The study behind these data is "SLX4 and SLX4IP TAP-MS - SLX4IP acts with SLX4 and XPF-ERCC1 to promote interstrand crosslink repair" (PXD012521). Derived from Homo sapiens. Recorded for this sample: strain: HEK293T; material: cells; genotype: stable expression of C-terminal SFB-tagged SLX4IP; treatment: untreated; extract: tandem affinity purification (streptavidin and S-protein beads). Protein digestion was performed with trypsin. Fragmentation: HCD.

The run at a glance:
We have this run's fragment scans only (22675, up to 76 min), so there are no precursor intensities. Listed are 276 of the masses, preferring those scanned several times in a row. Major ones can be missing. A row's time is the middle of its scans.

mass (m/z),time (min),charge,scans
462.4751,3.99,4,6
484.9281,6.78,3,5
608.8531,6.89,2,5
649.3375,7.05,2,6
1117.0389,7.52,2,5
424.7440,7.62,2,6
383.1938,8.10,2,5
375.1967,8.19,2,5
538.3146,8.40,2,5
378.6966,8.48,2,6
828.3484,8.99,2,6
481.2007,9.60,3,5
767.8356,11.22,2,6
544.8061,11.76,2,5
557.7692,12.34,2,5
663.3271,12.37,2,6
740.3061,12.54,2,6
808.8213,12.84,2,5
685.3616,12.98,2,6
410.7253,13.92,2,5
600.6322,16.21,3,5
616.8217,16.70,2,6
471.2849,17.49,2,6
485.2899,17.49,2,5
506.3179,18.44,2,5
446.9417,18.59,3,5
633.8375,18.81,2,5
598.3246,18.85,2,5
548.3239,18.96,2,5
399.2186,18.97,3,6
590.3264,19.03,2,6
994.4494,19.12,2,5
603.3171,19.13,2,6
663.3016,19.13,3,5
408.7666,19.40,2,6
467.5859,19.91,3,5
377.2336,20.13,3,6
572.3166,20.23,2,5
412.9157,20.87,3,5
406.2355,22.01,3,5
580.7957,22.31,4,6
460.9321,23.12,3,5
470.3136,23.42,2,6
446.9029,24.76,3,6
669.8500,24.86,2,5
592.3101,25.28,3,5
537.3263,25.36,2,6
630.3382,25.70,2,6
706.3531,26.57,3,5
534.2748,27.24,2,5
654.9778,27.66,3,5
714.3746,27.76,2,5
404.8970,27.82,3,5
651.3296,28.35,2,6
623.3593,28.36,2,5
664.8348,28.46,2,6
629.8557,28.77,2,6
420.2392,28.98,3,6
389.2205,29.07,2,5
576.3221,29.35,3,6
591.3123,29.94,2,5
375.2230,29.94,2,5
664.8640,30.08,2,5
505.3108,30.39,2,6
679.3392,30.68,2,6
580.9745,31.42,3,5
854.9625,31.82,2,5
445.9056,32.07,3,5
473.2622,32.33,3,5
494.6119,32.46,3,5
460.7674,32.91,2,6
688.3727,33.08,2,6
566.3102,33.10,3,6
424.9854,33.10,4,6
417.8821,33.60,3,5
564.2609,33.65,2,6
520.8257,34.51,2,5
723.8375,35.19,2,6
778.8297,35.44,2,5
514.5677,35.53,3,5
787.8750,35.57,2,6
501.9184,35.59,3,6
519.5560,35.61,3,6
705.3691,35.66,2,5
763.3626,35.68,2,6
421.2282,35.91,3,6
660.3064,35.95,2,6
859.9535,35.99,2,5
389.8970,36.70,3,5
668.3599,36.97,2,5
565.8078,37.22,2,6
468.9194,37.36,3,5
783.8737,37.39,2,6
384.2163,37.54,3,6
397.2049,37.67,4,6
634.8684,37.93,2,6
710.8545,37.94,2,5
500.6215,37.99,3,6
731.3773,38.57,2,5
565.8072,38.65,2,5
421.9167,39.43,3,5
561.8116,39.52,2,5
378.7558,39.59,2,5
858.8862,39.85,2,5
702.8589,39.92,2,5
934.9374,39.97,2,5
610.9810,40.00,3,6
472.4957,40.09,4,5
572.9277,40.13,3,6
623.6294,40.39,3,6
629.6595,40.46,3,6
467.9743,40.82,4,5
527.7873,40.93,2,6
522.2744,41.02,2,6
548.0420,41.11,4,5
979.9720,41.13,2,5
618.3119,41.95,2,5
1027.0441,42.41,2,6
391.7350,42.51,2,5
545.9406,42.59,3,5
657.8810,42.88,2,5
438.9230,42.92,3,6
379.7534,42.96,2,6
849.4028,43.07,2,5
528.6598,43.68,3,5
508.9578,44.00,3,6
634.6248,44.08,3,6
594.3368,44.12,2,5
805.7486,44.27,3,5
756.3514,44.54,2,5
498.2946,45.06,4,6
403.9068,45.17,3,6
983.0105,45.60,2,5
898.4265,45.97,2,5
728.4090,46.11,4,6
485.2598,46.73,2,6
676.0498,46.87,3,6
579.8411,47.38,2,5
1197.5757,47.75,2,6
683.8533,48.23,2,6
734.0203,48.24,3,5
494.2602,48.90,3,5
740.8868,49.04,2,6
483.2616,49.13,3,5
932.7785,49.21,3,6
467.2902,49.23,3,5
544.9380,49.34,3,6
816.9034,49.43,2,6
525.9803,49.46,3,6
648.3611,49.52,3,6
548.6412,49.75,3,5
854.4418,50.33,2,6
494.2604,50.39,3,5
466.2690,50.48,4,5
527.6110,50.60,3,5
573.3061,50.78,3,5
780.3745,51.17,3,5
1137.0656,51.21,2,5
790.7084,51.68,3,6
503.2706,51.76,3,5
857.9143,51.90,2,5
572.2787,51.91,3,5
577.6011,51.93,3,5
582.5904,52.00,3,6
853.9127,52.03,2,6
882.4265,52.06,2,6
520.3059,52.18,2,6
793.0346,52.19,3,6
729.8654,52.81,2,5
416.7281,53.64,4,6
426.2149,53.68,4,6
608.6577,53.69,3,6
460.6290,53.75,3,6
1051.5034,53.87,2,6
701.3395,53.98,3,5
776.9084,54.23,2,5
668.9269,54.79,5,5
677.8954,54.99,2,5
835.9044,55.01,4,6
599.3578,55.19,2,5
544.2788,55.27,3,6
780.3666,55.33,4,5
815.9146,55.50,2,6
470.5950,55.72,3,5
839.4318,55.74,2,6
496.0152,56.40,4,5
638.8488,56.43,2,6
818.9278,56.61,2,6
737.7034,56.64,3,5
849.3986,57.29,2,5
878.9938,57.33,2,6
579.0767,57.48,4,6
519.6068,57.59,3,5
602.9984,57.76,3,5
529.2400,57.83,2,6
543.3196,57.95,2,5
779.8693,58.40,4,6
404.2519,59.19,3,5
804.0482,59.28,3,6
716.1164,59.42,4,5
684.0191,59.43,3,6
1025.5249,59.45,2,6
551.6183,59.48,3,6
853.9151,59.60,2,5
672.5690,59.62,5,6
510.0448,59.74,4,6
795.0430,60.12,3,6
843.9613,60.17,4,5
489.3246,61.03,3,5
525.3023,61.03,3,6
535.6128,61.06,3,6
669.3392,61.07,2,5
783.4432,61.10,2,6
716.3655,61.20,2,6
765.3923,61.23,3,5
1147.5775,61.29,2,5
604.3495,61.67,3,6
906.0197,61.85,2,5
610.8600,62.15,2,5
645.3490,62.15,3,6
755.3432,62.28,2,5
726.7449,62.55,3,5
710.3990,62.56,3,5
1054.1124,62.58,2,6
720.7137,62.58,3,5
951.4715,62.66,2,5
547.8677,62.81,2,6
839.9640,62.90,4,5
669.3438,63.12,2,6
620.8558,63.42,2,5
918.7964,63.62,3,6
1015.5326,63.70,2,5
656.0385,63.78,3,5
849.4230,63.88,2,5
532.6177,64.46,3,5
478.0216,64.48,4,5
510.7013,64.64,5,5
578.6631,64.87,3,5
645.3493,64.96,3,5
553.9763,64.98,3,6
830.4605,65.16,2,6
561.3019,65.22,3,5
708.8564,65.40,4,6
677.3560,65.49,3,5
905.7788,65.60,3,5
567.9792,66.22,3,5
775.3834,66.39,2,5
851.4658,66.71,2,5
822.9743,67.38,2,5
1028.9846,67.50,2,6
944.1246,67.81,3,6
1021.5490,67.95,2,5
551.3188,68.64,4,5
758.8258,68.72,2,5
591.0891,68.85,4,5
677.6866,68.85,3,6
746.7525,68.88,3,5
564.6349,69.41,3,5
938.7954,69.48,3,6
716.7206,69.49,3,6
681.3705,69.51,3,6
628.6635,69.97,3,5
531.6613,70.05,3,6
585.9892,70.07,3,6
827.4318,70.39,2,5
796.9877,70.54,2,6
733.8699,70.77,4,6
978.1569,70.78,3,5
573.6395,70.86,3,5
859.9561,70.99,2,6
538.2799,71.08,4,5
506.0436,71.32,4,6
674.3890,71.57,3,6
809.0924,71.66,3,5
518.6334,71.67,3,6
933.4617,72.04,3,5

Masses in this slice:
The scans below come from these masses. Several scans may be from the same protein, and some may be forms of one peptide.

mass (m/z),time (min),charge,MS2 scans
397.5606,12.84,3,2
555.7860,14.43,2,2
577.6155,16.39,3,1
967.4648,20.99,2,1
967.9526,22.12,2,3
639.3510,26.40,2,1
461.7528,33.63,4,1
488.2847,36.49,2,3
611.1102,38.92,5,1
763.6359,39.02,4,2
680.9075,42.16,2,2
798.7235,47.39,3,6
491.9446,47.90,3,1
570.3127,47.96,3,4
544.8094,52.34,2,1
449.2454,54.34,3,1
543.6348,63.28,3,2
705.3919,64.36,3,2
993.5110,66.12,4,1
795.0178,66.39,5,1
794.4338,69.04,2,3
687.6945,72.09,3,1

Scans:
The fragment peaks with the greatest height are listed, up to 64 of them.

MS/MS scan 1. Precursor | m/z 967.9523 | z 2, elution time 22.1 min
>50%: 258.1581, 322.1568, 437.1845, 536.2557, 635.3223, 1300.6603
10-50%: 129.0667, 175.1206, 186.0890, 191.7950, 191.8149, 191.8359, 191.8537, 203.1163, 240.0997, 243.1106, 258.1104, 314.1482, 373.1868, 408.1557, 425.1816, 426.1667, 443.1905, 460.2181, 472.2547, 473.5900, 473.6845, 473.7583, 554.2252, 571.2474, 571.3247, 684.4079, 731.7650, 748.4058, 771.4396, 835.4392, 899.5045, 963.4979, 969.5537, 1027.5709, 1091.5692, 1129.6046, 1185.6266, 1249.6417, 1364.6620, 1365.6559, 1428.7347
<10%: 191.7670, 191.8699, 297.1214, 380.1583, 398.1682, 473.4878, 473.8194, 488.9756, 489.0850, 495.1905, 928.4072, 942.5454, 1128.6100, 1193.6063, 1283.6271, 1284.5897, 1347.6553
Assignment: AGGQEQN[Deamidated]GTQQSIVVDM[Oxidation]R
Certainty: high, 98%
Assigned peaks:
129.0667 b2
175.1206 y1
186.0890 b3
240.0997 internal-QE-18
243.1106 internal-GGQ
258.1104 internal-QE
258.1581 y2-64
297.1214 b4-17
314.1482 b4
322.1568 y2
373.1868 y3-64
425.1816 b5-18
426.1667 b5-17
437.1845 y3
443.1905 b5
472.2547 y4-64
536.2557 y4
554.2252 b6-17
571.2474 b6
571.3247 y5-64
635.3223 y5
684.4079 y6-64
748.4058 y6
771.4396 y7-64
835.4392 y7
899.5045 y8-64
963.4979 y8
1091.5692 y9
1128.6100 y10-64
1185.6266 y11-64
1249.6417 y11
1300.6603 y12-64
1364.6620 y12
1365.6559 y12+i

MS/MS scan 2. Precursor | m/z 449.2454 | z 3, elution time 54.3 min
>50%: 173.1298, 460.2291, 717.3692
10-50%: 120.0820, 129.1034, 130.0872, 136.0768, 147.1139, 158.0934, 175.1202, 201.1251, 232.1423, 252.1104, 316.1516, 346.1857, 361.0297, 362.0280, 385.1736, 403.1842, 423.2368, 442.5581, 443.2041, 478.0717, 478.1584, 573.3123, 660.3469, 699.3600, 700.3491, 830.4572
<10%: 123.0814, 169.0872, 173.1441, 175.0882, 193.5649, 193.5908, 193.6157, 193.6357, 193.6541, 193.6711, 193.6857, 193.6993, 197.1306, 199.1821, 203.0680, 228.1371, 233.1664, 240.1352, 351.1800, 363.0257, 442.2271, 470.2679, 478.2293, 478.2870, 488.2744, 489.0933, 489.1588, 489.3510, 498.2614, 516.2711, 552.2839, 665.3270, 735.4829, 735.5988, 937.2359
Assignment: SISDLIGSLNNGR
Certainty: high, 99%
Assigned peaks:
158.0934 y1-17
173.1298 a2
175.1202 y1
201.1251 b2
203.0680 internal-SD
228.1371 internal-LN
232.1423 y2
316.1516 internal-ISD
346.1857 y3
385.1736 b4-18
403.1842 b4
443.2041 y4-17
460.2291 y4
488.2744 a5
498.2614 b5-18
516.2711 b5
573.3123 y5
660.3469 y6
699.3600 y7-18
700.3491 y7-17
717.3692 y7
830.4572 y8

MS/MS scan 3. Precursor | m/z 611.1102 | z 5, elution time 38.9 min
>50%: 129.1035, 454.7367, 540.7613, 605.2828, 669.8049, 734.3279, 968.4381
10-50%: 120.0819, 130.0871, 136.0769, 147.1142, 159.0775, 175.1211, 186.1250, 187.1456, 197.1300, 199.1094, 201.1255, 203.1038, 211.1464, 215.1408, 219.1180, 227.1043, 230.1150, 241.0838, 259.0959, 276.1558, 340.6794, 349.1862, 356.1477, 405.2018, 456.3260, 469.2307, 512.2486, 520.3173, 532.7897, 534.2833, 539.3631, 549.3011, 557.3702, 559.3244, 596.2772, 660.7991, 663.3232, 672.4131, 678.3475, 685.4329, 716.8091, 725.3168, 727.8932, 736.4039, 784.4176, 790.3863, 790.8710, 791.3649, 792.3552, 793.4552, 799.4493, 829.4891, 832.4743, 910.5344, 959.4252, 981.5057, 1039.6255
Assignment: KLTLTQM[Oxidation]VGKPEELEEEGDVEEGYRR
Certainty: high, 99%
Assigned peaks:
136.0769 imm(Y)
175.1211 y1
186.1250 internal-GK
187.1456 internal-LT-28
197.1300 internal-LT-18
199.1094 internal-PE-28
215.1408 internal-LT
227.1043 internal-PE
230.1150 internal-TQ
241.0838 internal-EE-18
259.0959 internal-EE
276.1558 y4^2
340.6794 y5^2
356.1477 internal-PEE
405.2018 y6^2
454.7367 y7^2
456.3260 b4
469.2307 internal-PEEL
512.2486 y8^2
534.2833 y4-17
539.3631 b5-18
540.7613 y9^2
557.3702 b5
596.2772 y10-18^2
605.2828 y10^2
660.7991 y11-18^2
663.3232 y5-17
669.8049 y11^2
685.4329 b6
725.3168 y12-18^2
727.8932 b13-17^2
734.3279 y12^2
736.4039 b13^2
790.8710 y13^2
832.4743 b7
959.4252 y16-18^2
968.4381 y16^2

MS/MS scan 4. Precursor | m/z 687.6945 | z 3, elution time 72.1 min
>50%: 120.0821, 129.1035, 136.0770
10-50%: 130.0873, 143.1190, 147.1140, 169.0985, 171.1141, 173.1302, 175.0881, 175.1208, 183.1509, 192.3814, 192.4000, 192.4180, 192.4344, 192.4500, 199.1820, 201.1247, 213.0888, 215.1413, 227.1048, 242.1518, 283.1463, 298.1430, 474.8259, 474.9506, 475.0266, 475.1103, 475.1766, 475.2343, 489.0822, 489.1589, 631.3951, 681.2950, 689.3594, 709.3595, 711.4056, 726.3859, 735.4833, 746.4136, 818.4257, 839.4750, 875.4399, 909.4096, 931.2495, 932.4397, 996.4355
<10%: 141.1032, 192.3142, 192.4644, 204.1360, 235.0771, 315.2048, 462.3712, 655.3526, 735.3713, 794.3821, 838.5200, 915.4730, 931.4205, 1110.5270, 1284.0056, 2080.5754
Assignment: LQN[Deamidated]GLQALLISDLSNM[Oxidation]EGK
Certainty: fairly high, 95%
Assigned peaks:
129.1035 y1-18
130.0873 y1-17
147.1140 y1
204.1360 y2
242.1518 b2
655.3526 b6
681.2950 y6
709.3595 b7-17
726.3859 b7
794.3821 y7
839.4750 b8
909.4096 y8
932.4397 y9-64
996.4355 y9

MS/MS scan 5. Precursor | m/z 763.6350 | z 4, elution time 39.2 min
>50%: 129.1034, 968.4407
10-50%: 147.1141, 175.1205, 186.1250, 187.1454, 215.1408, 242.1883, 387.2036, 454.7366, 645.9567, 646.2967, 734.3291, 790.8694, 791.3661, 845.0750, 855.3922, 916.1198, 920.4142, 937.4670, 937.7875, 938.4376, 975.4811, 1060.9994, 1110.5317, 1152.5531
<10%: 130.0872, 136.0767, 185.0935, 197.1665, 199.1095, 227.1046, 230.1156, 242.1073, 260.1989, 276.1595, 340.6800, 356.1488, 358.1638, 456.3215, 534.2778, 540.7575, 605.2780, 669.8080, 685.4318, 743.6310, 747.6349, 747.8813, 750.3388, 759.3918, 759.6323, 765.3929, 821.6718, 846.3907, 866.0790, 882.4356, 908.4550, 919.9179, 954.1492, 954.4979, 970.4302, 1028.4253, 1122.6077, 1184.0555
Same neutral mass as scan 3, at another charge and at about the same time. Shared peaks include scan 3's y5^2, y7^2, y9^2, y10^2, y11^2, y12^2, y13^2 and y16^2.
Assignment: KLTLTQM[Oxidation]VGKPEELEEEGDVEEGYRR
Certainty: high, 99%
Assigned peaks:
136.0767 imm(Y)
175.1205 y1
186.1250 internal-GK
187.1454 internal-LT-28
199.1095 internal-PE-28
215.1408 internal-LT
227.1046 internal-PE
230.1156 internal-TQ
242.1883 b2
276.1595 y4^2
340.6800 y5^2
356.1488 internal-PEE
358.1638 internal-VEE
454.7366 y7^2
456.3215 b4
534.2778 y4-17
540.7575 y9^2
605.2780 y10^2
645.9567 y16^3
646.2967 y16^3+i
669.8080 y11^2
685.4318 b6
734.3291 y12^2
747.6349 parent-64^4
747.8813 parent-64^4+i
790.8694 y13^2
791.3661 y13^2+i
846.3907 y14-18^2
855.3922 y14^2
866.0790 y22^3
908.4550 y7
919.9179 y15^2
920.4142 y15^2+i
968.4407 y16^2
1060.9994 y18^2
1110.5317 y19^2
1184.0555 y20^2

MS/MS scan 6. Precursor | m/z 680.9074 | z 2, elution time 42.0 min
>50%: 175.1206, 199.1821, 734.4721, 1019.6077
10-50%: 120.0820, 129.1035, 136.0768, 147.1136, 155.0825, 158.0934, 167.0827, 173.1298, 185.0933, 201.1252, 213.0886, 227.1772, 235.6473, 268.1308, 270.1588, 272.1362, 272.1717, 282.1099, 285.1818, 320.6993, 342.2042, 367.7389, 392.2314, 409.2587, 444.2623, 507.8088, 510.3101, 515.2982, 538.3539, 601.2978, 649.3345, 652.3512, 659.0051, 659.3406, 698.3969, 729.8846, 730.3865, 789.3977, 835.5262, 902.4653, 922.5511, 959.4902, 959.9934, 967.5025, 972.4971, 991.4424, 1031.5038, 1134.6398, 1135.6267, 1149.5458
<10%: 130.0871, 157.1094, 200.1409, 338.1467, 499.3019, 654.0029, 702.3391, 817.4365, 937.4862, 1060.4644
Assignment: LLDPSTPVHILR
Certainty: high, 99%
Assigned peaks:
157.1094 y1-18
158.0934 y1-17
167.0827 internal-PS-18
175.1206 y1
185.0933 internal-PS
199.1821 a2
213.0886 internal-DP
227.1772 b2
342.2042 b3
367.7389 y6^2
409.2587 y7-18^2
510.3101 y9^2
538.3539 y4
734.4721 y6
835.5262 y7
922.5511 y8
1019.6077 y9
1134.6398 y10

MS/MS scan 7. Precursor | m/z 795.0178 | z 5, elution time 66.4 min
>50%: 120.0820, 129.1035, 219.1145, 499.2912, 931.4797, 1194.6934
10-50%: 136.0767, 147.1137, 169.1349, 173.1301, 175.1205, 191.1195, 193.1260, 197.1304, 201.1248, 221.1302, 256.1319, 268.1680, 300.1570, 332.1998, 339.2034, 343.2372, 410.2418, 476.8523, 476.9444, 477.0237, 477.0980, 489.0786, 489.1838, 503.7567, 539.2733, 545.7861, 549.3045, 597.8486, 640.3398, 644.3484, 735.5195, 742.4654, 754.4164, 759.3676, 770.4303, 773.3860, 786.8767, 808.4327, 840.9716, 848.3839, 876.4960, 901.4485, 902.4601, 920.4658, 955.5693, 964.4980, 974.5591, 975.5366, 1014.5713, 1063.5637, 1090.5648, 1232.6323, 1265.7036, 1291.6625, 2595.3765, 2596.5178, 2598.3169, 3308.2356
Assignment: QSKPQPDAATALAITADSETLPESEKYNPGPQDFLLK
Certainty: low, 60%
Assigned peaks:
120.0820 imm(F)
129.1035 y1-18
136.0767 imm(Y)
147.1137 y1
221.1302 b4^2
503.7567 b10-18^2
539.2733 b11-18^2
640.3398 b13^2
931.4797 y16^2
1014.5713 y9
1291.6625 y11
Likely also present: AFLADPSAFVAAAPVAAATTAAPAAAAAPAKVEAK (4+, m/z 795.69): b2 219.1145, b3 332.1998, b8 773.3860, y10 955.5693, b11 1090.5648, y13 1194.6934, b13 1232.6323

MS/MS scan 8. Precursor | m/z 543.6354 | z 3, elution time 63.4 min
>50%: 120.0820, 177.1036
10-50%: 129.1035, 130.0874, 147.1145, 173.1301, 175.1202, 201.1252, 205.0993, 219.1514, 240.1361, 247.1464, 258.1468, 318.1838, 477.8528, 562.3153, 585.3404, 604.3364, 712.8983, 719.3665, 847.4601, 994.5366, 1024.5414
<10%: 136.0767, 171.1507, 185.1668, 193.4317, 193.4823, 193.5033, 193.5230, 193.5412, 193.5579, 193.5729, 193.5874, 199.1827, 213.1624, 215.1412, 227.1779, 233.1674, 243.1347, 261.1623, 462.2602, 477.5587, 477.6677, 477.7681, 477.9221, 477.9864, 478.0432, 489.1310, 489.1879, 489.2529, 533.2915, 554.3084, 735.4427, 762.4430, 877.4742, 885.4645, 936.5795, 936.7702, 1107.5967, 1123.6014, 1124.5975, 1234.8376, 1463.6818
Assignment: GFGFILFKDAASVEK
Certainty: high, 99%
Assigned peaks:
120.0820 imm(F)
129.1035 y1-18
130.0874 y1-17
147.1145 y1
177.1036 a2
199.1827 internal-IL-28
205.0993 b2
227.1779 internal-IL
233.1674 internal-FI-28
258.1468 y2-18
261.1623 internal-FI
318.1838 internal-GFI
462.2602 y4
489.2529 y9-17^2
533.2915 y5
554.3084 y10^2
604.3364 y6
712.8983 y13^2
719.3665 y7
847.4601 y8
994.5366 y9

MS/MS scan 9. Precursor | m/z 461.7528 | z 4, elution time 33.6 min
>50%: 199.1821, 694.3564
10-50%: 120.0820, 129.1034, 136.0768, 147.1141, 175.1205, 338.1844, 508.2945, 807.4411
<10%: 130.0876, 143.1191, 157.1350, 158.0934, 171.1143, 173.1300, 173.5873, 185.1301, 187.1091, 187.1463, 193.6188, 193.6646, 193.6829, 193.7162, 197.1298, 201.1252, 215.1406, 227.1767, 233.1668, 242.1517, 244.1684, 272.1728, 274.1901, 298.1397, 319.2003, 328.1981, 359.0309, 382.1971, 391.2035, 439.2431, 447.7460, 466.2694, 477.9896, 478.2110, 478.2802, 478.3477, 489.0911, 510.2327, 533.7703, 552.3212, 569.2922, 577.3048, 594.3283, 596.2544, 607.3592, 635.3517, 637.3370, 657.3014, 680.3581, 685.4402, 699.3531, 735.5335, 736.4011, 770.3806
Assignment: LSRDHATLN[Deamidated]GALQFATK
Certainty: fairly high, 95%
Assigned peaks:
120.0820 imm(F)
129.1034 y1-18
130.0876 y1-17
147.1141 y1
173.1300 a2
201.1252 b2
242.1517 internal-GAL
319.2003 y3
382.1971 b7-18^2
391.2035 b7^2
447.7460 b8^2
466.2694 y4
533.7703 b10^2
569.2922 b11^2
577.3048 y5-17
594.3283 y5
680.3581 b6

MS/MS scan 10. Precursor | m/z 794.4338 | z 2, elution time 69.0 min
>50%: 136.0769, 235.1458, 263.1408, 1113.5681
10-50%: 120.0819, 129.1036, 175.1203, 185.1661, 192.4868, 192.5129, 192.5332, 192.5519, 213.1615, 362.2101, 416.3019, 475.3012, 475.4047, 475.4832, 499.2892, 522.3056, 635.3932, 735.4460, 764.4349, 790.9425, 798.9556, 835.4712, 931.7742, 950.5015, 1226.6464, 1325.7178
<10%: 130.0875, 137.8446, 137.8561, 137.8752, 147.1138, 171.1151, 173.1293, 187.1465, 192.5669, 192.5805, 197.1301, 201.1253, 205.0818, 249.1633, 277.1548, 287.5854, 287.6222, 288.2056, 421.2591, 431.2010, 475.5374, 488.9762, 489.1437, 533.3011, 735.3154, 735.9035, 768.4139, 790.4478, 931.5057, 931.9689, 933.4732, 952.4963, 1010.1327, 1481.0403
Assignment: YVVLYDAELTFVR
Certainty: high, 99%
Assigned peaks:
120.0819 imm(F)
136.0769 imm(Y)
175.1203 y1
185.1661 internal-VL-28
213.1615 internal-VL
235.1458 a2
249.1633 internal-LY-28
263.1408 b2
277.1548 internal-LY
362.2101 b3
421.2591 y3
522.3056 y4
635.3932 y5
764.4349 y6
835.4712 y7
933.4732 y8-17
950.5015 y8
1113.5681 y9
1226.6464 y10
1325.7178 y11

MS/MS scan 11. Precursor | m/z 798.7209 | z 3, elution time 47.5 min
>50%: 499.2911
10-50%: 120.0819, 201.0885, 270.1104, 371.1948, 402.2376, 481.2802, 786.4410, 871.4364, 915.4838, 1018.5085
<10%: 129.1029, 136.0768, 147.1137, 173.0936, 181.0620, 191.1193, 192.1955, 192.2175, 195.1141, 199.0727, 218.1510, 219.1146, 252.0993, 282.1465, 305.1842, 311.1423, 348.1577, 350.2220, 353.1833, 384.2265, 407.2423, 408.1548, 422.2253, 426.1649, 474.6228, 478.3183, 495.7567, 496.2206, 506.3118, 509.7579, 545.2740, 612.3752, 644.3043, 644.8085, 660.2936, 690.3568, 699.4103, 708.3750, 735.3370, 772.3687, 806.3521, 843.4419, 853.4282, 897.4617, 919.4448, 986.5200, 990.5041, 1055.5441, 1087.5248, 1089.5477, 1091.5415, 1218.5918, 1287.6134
Assignment: no confident match

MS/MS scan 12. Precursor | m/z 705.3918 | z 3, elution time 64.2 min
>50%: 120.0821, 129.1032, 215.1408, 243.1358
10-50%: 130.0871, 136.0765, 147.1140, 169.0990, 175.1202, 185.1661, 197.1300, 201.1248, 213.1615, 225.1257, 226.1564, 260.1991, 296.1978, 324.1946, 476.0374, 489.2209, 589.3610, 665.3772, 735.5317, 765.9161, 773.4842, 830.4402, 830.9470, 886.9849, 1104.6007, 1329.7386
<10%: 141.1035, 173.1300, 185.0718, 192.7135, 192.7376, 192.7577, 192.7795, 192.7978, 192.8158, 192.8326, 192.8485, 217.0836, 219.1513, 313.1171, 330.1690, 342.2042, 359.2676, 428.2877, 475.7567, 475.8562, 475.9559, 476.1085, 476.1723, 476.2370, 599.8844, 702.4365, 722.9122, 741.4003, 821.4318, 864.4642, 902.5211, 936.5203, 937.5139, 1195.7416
Assignment: ELVLESNPKW[Oxidation]EALTEVLK
Certainty: fairly high, 90%
Assigned peaks:
129.1032 y1-18
130.0871 y1-17
147.1140 y1
185.1661 internal-LV-28
213.1615 internal-LV
215.1408 a2
217.0836 internal-ES
225.1257 b2-18
226.1564 internal-PK
243.1358 b2
260.1991 y2
324.1946 b3-18
330.1690 internal-LES
342.2042 b3
359.2676 y3
589.3610 y5
665.3772 y11^2
702.4365 y6
741.4003 internal-PKW[Oxidation]EAL
765.9161 y13^2
773.4842 y7
821.4318 y14-18^2
830.4402 y14^2
830.9470 y14^2+i
886.9849 y15^2
902.5211 y8
936.5203 y16^2
1104.6007 y9
1329.7386 y11

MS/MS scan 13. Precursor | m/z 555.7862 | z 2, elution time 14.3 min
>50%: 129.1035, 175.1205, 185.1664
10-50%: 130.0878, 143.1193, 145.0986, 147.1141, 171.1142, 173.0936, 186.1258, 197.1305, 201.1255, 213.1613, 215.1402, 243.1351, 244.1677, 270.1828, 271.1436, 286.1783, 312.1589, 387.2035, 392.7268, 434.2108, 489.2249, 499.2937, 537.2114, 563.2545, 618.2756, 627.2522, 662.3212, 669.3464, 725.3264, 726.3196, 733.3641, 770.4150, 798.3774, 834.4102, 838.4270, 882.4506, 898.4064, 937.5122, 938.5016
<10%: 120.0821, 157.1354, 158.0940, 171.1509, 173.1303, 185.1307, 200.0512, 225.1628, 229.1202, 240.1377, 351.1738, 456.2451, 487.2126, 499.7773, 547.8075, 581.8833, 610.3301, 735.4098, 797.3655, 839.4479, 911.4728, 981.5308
Assignment: VLTAVEM[Oxidation]GM[Oxidation]K
Certainty: high, 99%
Assigned peaks:
129.1035 y1-18
130.0878 y1-17
147.1141 y1
185.1664 a2
213.1613 b2
286.1783 internal-LTA
351.1738 y3
434.2108 y4-64
563.2545 y5-64
627.2522 y5
662.3212 y6-64
726.3196 y6
733.3641 y7-64
797.3655 y7
834.4102 y8-64
898.4064 y8

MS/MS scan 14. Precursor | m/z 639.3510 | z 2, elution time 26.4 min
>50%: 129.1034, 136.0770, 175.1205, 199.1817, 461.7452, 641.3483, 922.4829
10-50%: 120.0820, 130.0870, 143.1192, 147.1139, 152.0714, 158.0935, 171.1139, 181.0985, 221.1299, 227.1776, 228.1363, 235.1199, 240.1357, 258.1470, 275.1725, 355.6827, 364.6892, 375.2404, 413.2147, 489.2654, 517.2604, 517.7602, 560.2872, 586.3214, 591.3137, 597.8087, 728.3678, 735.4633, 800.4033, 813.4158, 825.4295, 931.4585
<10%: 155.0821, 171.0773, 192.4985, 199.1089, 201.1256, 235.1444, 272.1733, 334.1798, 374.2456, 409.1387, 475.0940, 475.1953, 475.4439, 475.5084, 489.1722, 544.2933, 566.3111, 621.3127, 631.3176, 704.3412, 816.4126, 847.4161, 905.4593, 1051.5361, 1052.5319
Assignment: LIEPPHTDSLR
Certainty: high, 99%
Assigned peaks:
158.0935 y1-17
175.1205 y1
199.1817 a2
227.1776 b2
355.6827 y6-18^2
364.6892 y6^2
375.2404 y3
413.2147 y7^2
461.7452 y8^2
517.2604 y9-18^2
517.7602 y9-17^2
591.3137 y5
728.3678 y6
825.4295 y7
905.4593 y8-17
922.4829 y8
1051.5361 y9
1052.5319 y9+i

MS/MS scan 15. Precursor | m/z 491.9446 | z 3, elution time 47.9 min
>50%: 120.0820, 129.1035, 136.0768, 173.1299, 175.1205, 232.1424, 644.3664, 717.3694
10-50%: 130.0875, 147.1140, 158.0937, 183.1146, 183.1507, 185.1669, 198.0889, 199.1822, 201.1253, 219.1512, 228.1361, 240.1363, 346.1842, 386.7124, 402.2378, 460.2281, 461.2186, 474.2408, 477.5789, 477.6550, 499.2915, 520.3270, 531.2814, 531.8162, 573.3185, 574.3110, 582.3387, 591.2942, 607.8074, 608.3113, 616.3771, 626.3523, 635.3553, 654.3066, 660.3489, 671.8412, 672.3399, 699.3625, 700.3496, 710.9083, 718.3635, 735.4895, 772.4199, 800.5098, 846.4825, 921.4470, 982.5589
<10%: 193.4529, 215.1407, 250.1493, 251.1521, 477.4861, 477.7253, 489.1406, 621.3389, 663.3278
Against scan 2, this peptide measures about 128.10 Da heavier. Recurring here: that scan's y1, y2, y3, y4, y5, y6 and y7. Shifted by that mass: scan 2's b4 to 531.2814 (b5 here), b5 to 644.3664 (b6 here).
Assignment: KSISDLIGSLNNGR
Certainty: high, 99%
Assigned peaks:
158.0937 y1-17
175.1205 y1
232.1424 y2
346.1842 y3
460.2281 y4
531.2814 b5
573.3185 y5
621.3389 y12-17^2
626.3523 b6-18
644.3664 b6
660.3489 y6
699.3625 y7-18
700.3496 y7-17
717.3694 y7

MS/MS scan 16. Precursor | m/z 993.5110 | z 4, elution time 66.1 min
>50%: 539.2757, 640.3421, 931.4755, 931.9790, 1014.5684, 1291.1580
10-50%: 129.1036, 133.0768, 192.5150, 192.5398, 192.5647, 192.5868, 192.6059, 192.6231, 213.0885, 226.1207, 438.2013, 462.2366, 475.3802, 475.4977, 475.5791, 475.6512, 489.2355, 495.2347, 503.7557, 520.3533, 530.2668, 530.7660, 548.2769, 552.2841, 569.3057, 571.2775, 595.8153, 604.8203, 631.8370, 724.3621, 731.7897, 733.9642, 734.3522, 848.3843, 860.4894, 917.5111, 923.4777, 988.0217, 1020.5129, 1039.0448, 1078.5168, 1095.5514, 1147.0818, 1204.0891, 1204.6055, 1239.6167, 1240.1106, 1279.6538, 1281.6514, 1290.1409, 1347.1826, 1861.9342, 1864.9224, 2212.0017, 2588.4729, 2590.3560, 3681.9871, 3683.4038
Assignment: QSKPQPDAATALAITADSETLPESEKYNPGPQDFLLK
Certainty: fairly high, 90%
Assigned peaks:
129.1036 y1-18
213.0885 internal-PD
226.1207 internal-PQ
438.2013 internal-PQPD
462.2366 b9^2
503.7557 b10-18^2
520.3533 y4
539.2757 b11-18^2
548.2769 b11^2
552.2841 b5-17
569.3057 b5
571.2775 internal-PESEK
595.8153 b12-18^2
604.8203 b12^2
631.8370 b13-17^2
640.3421 b13^2
860.4894 y7
917.5111 y8
923.4777 b9
931.4755 y16^2
931.9790 y16^2+i
988.0217 y17^2
1014.5684 y9
1078.5168 b11-17
1095.5514 b11
1204.0891 y21^2
1239.6167 y22^2
1279.6538 b13
1281.6514 y36^3
1290.1409 y23^2
1861.9342 y16

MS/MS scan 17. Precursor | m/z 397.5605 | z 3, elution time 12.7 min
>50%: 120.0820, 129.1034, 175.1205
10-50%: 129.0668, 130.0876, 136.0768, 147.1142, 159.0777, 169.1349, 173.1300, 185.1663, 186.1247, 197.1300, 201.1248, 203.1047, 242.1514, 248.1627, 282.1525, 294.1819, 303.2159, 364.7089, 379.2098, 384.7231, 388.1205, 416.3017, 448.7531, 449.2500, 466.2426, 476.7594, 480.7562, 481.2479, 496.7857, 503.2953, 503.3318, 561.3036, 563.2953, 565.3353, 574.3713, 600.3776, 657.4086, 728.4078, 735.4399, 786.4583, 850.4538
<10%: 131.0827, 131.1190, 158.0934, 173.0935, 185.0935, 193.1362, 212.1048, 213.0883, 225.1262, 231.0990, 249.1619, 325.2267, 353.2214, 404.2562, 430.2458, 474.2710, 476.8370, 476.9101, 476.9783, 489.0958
Assignment: VLQEM[Oxidation]ASLKR
Certainty: high, 99%
Assigned peaks:
158.0934 y1-17
175.1205 y1
185.1663 a2
303.2159 y2
416.3017 y3
480.7562 y8-18^2
481.2479 y8-17^2
503.3318 y4
574.3713 y5
657.4086 y6-64
786.4583 y7-64
850.4538 y7

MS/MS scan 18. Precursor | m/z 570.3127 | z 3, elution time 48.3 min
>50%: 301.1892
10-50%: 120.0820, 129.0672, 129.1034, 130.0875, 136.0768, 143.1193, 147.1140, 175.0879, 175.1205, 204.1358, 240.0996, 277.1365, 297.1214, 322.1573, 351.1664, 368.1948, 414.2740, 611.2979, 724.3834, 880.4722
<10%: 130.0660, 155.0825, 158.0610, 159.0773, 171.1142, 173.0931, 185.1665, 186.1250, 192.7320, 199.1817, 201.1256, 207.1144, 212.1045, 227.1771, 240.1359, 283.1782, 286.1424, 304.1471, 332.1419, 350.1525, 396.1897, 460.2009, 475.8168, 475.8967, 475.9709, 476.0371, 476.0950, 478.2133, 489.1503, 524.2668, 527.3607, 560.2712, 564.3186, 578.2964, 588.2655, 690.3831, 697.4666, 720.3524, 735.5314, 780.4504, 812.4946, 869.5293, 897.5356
Assignment: W[Oxidation]FQQKYDGIILPGK
Certainty: medium, 75%
Assigned peaks:
120.0820 imm(F)
129.1034 y1-18
130.0875 y1-17
136.0768 imm(Y)
143.1193 internal-GI-28
147.1140 y1
155.0825 internal-PG
171.1142 internal-GI
175.0879 a1
186.1250 y2-18
199.1817 internal-II-28
204.1358 y2
227.1771 internal-II
283.1782 y3-18
286.1424 internal-DGI
301.1892 y3
322.1573 a2
332.1419 b2-18
350.1525 b2
414.2740 y4
460.2009 b3-18
478.2133 b3
527.3607 y5
588.2655 b4-18
697.4666 y7
812.4946 y8

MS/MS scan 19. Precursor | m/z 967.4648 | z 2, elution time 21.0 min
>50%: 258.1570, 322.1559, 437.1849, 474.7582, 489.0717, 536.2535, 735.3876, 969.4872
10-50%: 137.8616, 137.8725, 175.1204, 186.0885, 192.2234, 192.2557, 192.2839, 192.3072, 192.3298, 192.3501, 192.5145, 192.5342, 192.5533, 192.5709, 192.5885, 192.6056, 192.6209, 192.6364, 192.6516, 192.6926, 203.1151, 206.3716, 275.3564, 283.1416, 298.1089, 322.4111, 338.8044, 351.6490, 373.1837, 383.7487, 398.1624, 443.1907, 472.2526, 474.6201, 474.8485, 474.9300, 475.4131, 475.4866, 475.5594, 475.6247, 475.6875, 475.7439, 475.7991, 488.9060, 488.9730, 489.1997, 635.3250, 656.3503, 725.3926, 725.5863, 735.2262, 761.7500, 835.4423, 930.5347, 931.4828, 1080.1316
Compared with scan 1, this peptide measures about 0.98 Da lighter. The peaks in common include scan 1's b3, b5, y1, y2, y3, y4, y5 and y7.
Assignment: AGGQEQNGTQQSIVVDM[Oxidation]R
Certainty: fairly high, 90%
Assigned peaks:
175.1204 y1
186.0885 b3
258.1570 y2-64
322.1559 y2
373.1837 y3-64
437.1849 y3
443.1907 b5
472.2526 y4-64
536.2535 y4
635.3250 y5
835.4423 y7

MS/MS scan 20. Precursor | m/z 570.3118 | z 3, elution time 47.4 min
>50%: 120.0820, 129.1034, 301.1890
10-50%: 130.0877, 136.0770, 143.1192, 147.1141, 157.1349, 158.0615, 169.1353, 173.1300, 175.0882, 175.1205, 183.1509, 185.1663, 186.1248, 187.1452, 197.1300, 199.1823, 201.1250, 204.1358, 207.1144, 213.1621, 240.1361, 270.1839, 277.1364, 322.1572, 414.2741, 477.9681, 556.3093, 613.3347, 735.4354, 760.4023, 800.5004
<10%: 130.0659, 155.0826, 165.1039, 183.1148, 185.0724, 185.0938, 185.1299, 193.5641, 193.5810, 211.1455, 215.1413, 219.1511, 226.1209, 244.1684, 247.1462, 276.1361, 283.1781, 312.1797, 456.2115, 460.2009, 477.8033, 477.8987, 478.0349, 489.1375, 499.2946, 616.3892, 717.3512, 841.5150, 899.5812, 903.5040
Assignment: W[Oxidation]FQQKYDGIILPGK
Certainty: very low, 35%
Assigned peaks:
120.0820 imm(F)
129.1034 y1-18
130.0877 y1-17
136.0770 imm(Y)
147.1141 y1
175.0882 a1
186.1248 y2-18
204.1358 y2
283.1781 y3-18
301.1890 y3
322.1572 a2
414.2741 y4
460.2009 b3-18

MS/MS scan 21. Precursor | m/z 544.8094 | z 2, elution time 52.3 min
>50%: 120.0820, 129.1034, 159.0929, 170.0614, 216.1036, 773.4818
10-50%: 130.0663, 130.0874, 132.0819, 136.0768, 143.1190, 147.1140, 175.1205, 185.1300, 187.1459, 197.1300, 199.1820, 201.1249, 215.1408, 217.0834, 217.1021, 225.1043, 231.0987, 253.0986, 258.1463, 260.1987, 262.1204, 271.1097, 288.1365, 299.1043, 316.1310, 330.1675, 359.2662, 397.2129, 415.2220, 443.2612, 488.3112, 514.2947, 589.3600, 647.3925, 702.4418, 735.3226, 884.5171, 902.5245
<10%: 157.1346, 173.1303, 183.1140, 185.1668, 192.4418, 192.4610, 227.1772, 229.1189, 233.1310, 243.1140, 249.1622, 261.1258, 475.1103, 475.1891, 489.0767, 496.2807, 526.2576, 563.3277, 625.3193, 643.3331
Compared with scan 12, the neutral mass is about 1025.55 Da lighter. The peaks in common include scan 12's y1, y2, y3, y5, y6, y7 and y8.
Assignment: WEALTEVLK
Certainty: high, 99%
Assigned peaks:
129.1034 y1-18
130.0874 y1-17
147.1140 y1
159.0929 imm(W)
260.1987 y2
288.1365 a2
316.1310 b2
330.1675 internal-TEV
359.2662 y3
415.2220 internal-EALT
488.3112 y4
589.3600 y5
702.4418 y6
773.4818 y7
884.5171 y8-18
902.5245 y8

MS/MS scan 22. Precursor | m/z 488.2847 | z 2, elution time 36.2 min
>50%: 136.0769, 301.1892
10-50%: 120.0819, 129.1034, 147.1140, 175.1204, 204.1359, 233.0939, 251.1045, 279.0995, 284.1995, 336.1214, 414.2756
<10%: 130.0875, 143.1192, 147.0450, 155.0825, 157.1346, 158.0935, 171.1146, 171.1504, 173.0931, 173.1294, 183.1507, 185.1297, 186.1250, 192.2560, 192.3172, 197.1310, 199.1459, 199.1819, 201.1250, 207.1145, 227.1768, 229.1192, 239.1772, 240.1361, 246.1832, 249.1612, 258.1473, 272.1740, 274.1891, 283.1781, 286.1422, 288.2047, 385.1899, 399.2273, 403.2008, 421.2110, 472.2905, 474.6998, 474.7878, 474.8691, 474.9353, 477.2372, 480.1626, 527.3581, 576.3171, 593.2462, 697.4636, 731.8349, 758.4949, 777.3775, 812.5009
Assignment: YDGIILPGK
Certainty: high, 99%
Assigned peaks:
129.1034 y1-18
130.0875 y1-17
136.0769 imm(Y)
143.1192 internal-GI-28
147.1140 y1
155.0825 internal-PG
171.1146 internal-GI
186.1250 y2-18
199.1819 internal-II-28
204.1359 y2
227.1768 internal-II
251.1045 a2
279.0995 b2
283.1781 y3-18
284.1995 internal-GII
286.1422 internal-DGI
301.1892 y3
336.1214 b3
399.2273 internal-DGII
414.2756 y4
527.3581 y5
697.4636 y7
812.5009 y8

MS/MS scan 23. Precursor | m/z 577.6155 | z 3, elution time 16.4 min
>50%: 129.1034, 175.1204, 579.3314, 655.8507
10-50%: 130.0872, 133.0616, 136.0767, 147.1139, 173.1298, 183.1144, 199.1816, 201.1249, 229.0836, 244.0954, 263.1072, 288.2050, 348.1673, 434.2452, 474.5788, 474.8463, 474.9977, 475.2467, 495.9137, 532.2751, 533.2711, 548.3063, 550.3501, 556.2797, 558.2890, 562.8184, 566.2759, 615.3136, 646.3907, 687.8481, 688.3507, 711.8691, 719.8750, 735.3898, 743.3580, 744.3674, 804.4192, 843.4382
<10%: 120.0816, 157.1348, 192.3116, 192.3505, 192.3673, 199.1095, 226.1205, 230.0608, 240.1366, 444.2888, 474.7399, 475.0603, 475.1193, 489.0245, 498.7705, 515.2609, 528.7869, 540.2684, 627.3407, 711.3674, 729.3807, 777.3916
Assignment: [Acetyl]-ADQGEKENPM[Oxidation]RELR
Certainty: fairly high, 90%
Assigned peaks:
175.1204 y1
229.0836 b2
288.2050 y2
556.2797 parent-64^3
687.8481 y11^2
688.3507 y11^2+i
743.3580 y12-17^2

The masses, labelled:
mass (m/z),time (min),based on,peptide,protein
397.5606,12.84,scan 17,VLQEM[Oxidation]ASLKR,DHX57
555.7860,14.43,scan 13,VLTAVEM[Oxidation]GM[Oxidation]K,RIOK2
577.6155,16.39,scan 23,[Acetyl]-ADQGEKENPM[Oxidation]RELR,a variant or close relative of RPL11
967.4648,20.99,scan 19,AGGQEQNGTQQSIVVDM[Oxidation]R,ERCC4
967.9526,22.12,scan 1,AGGQEQN[Deamidated]GTQQSIVVDM[Oxidation]R,ERCC4
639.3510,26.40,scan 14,LIEPPHTDSLR,DHX57
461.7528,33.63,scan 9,LSRDHATLN[Deamidated]GALQFATK,DCAF16
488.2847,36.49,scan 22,YDGIILPGK,RPL11
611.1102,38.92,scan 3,KLTLTQM[Oxidation]VGKPEELEEEGDVEEGYRR,ERCC4
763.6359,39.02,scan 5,KLTLTQM[Oxidation]VGKPEELEEEGDVEEGYRR,ERCC4
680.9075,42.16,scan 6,LLDPSTPVHILR,DCAF16
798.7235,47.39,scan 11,unassigned,-
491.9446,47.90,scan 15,KSISDLIGSLNNGR,ERCC4
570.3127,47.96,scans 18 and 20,W[Oxidation]FQQKYDGIILPGK (uncertain),"RPL11, if the peptide is right"
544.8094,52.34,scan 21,WEALTEVLK,ERCC4
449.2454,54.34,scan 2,SISDLIGSLNNGR,ERCC4
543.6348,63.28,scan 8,GFGFILFKDAASVEK,HNRNPAB (or a close relative)
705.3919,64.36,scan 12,ELVLESNPKW[Oxidation]EALTEVLK,ERCC4
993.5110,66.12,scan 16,QSKPQPDAATALAITADSETLPESEKYNPGPQDFLLK,ERCC4
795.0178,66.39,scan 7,QSKPQPDAATALAITADSETLPESEKYNPGPQDFLLK (uncertain),"ERCC4, if the peptide is right"
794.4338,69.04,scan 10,YVVLYDAELTFVR,ERCC4
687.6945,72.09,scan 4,LQN[Deamidated]GLQALLISDLSNM[Oxidation]EGK,NRDC

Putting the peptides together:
- Scans 1, 2, 3, 5, 10, 12, 15, 16, 19 and 21: 8 peptides of DNA repair endonuclease XPF (ERCC4, Q92889). These scans cover residues 372-389, 491-516, 577-589, 672-689, 727-740 and 818-854 of its 916 residues. Scan 7 may belong here too.
- Scans 6 and 9: 2 peptides of DDB1- and CUL4-associated factor 16 (DCAF16, Q9NXF7). These scans cover residues 80-91 and 134-150 of its 216 residues.
- Scans 14 and 17: 2 peptides of Putative ATP-dependent RNA helicase DHX57 (DHX57, Q6P158). These scans cover residues 1024-1034 and 1155-1164 of its 1386 residues.
- Scans 22 and 23: 2 peptides of Large ribosomal subunit protein uL5 (RPL11, P62913) or of its close relatives. Scans 18 and 20 may belong here too.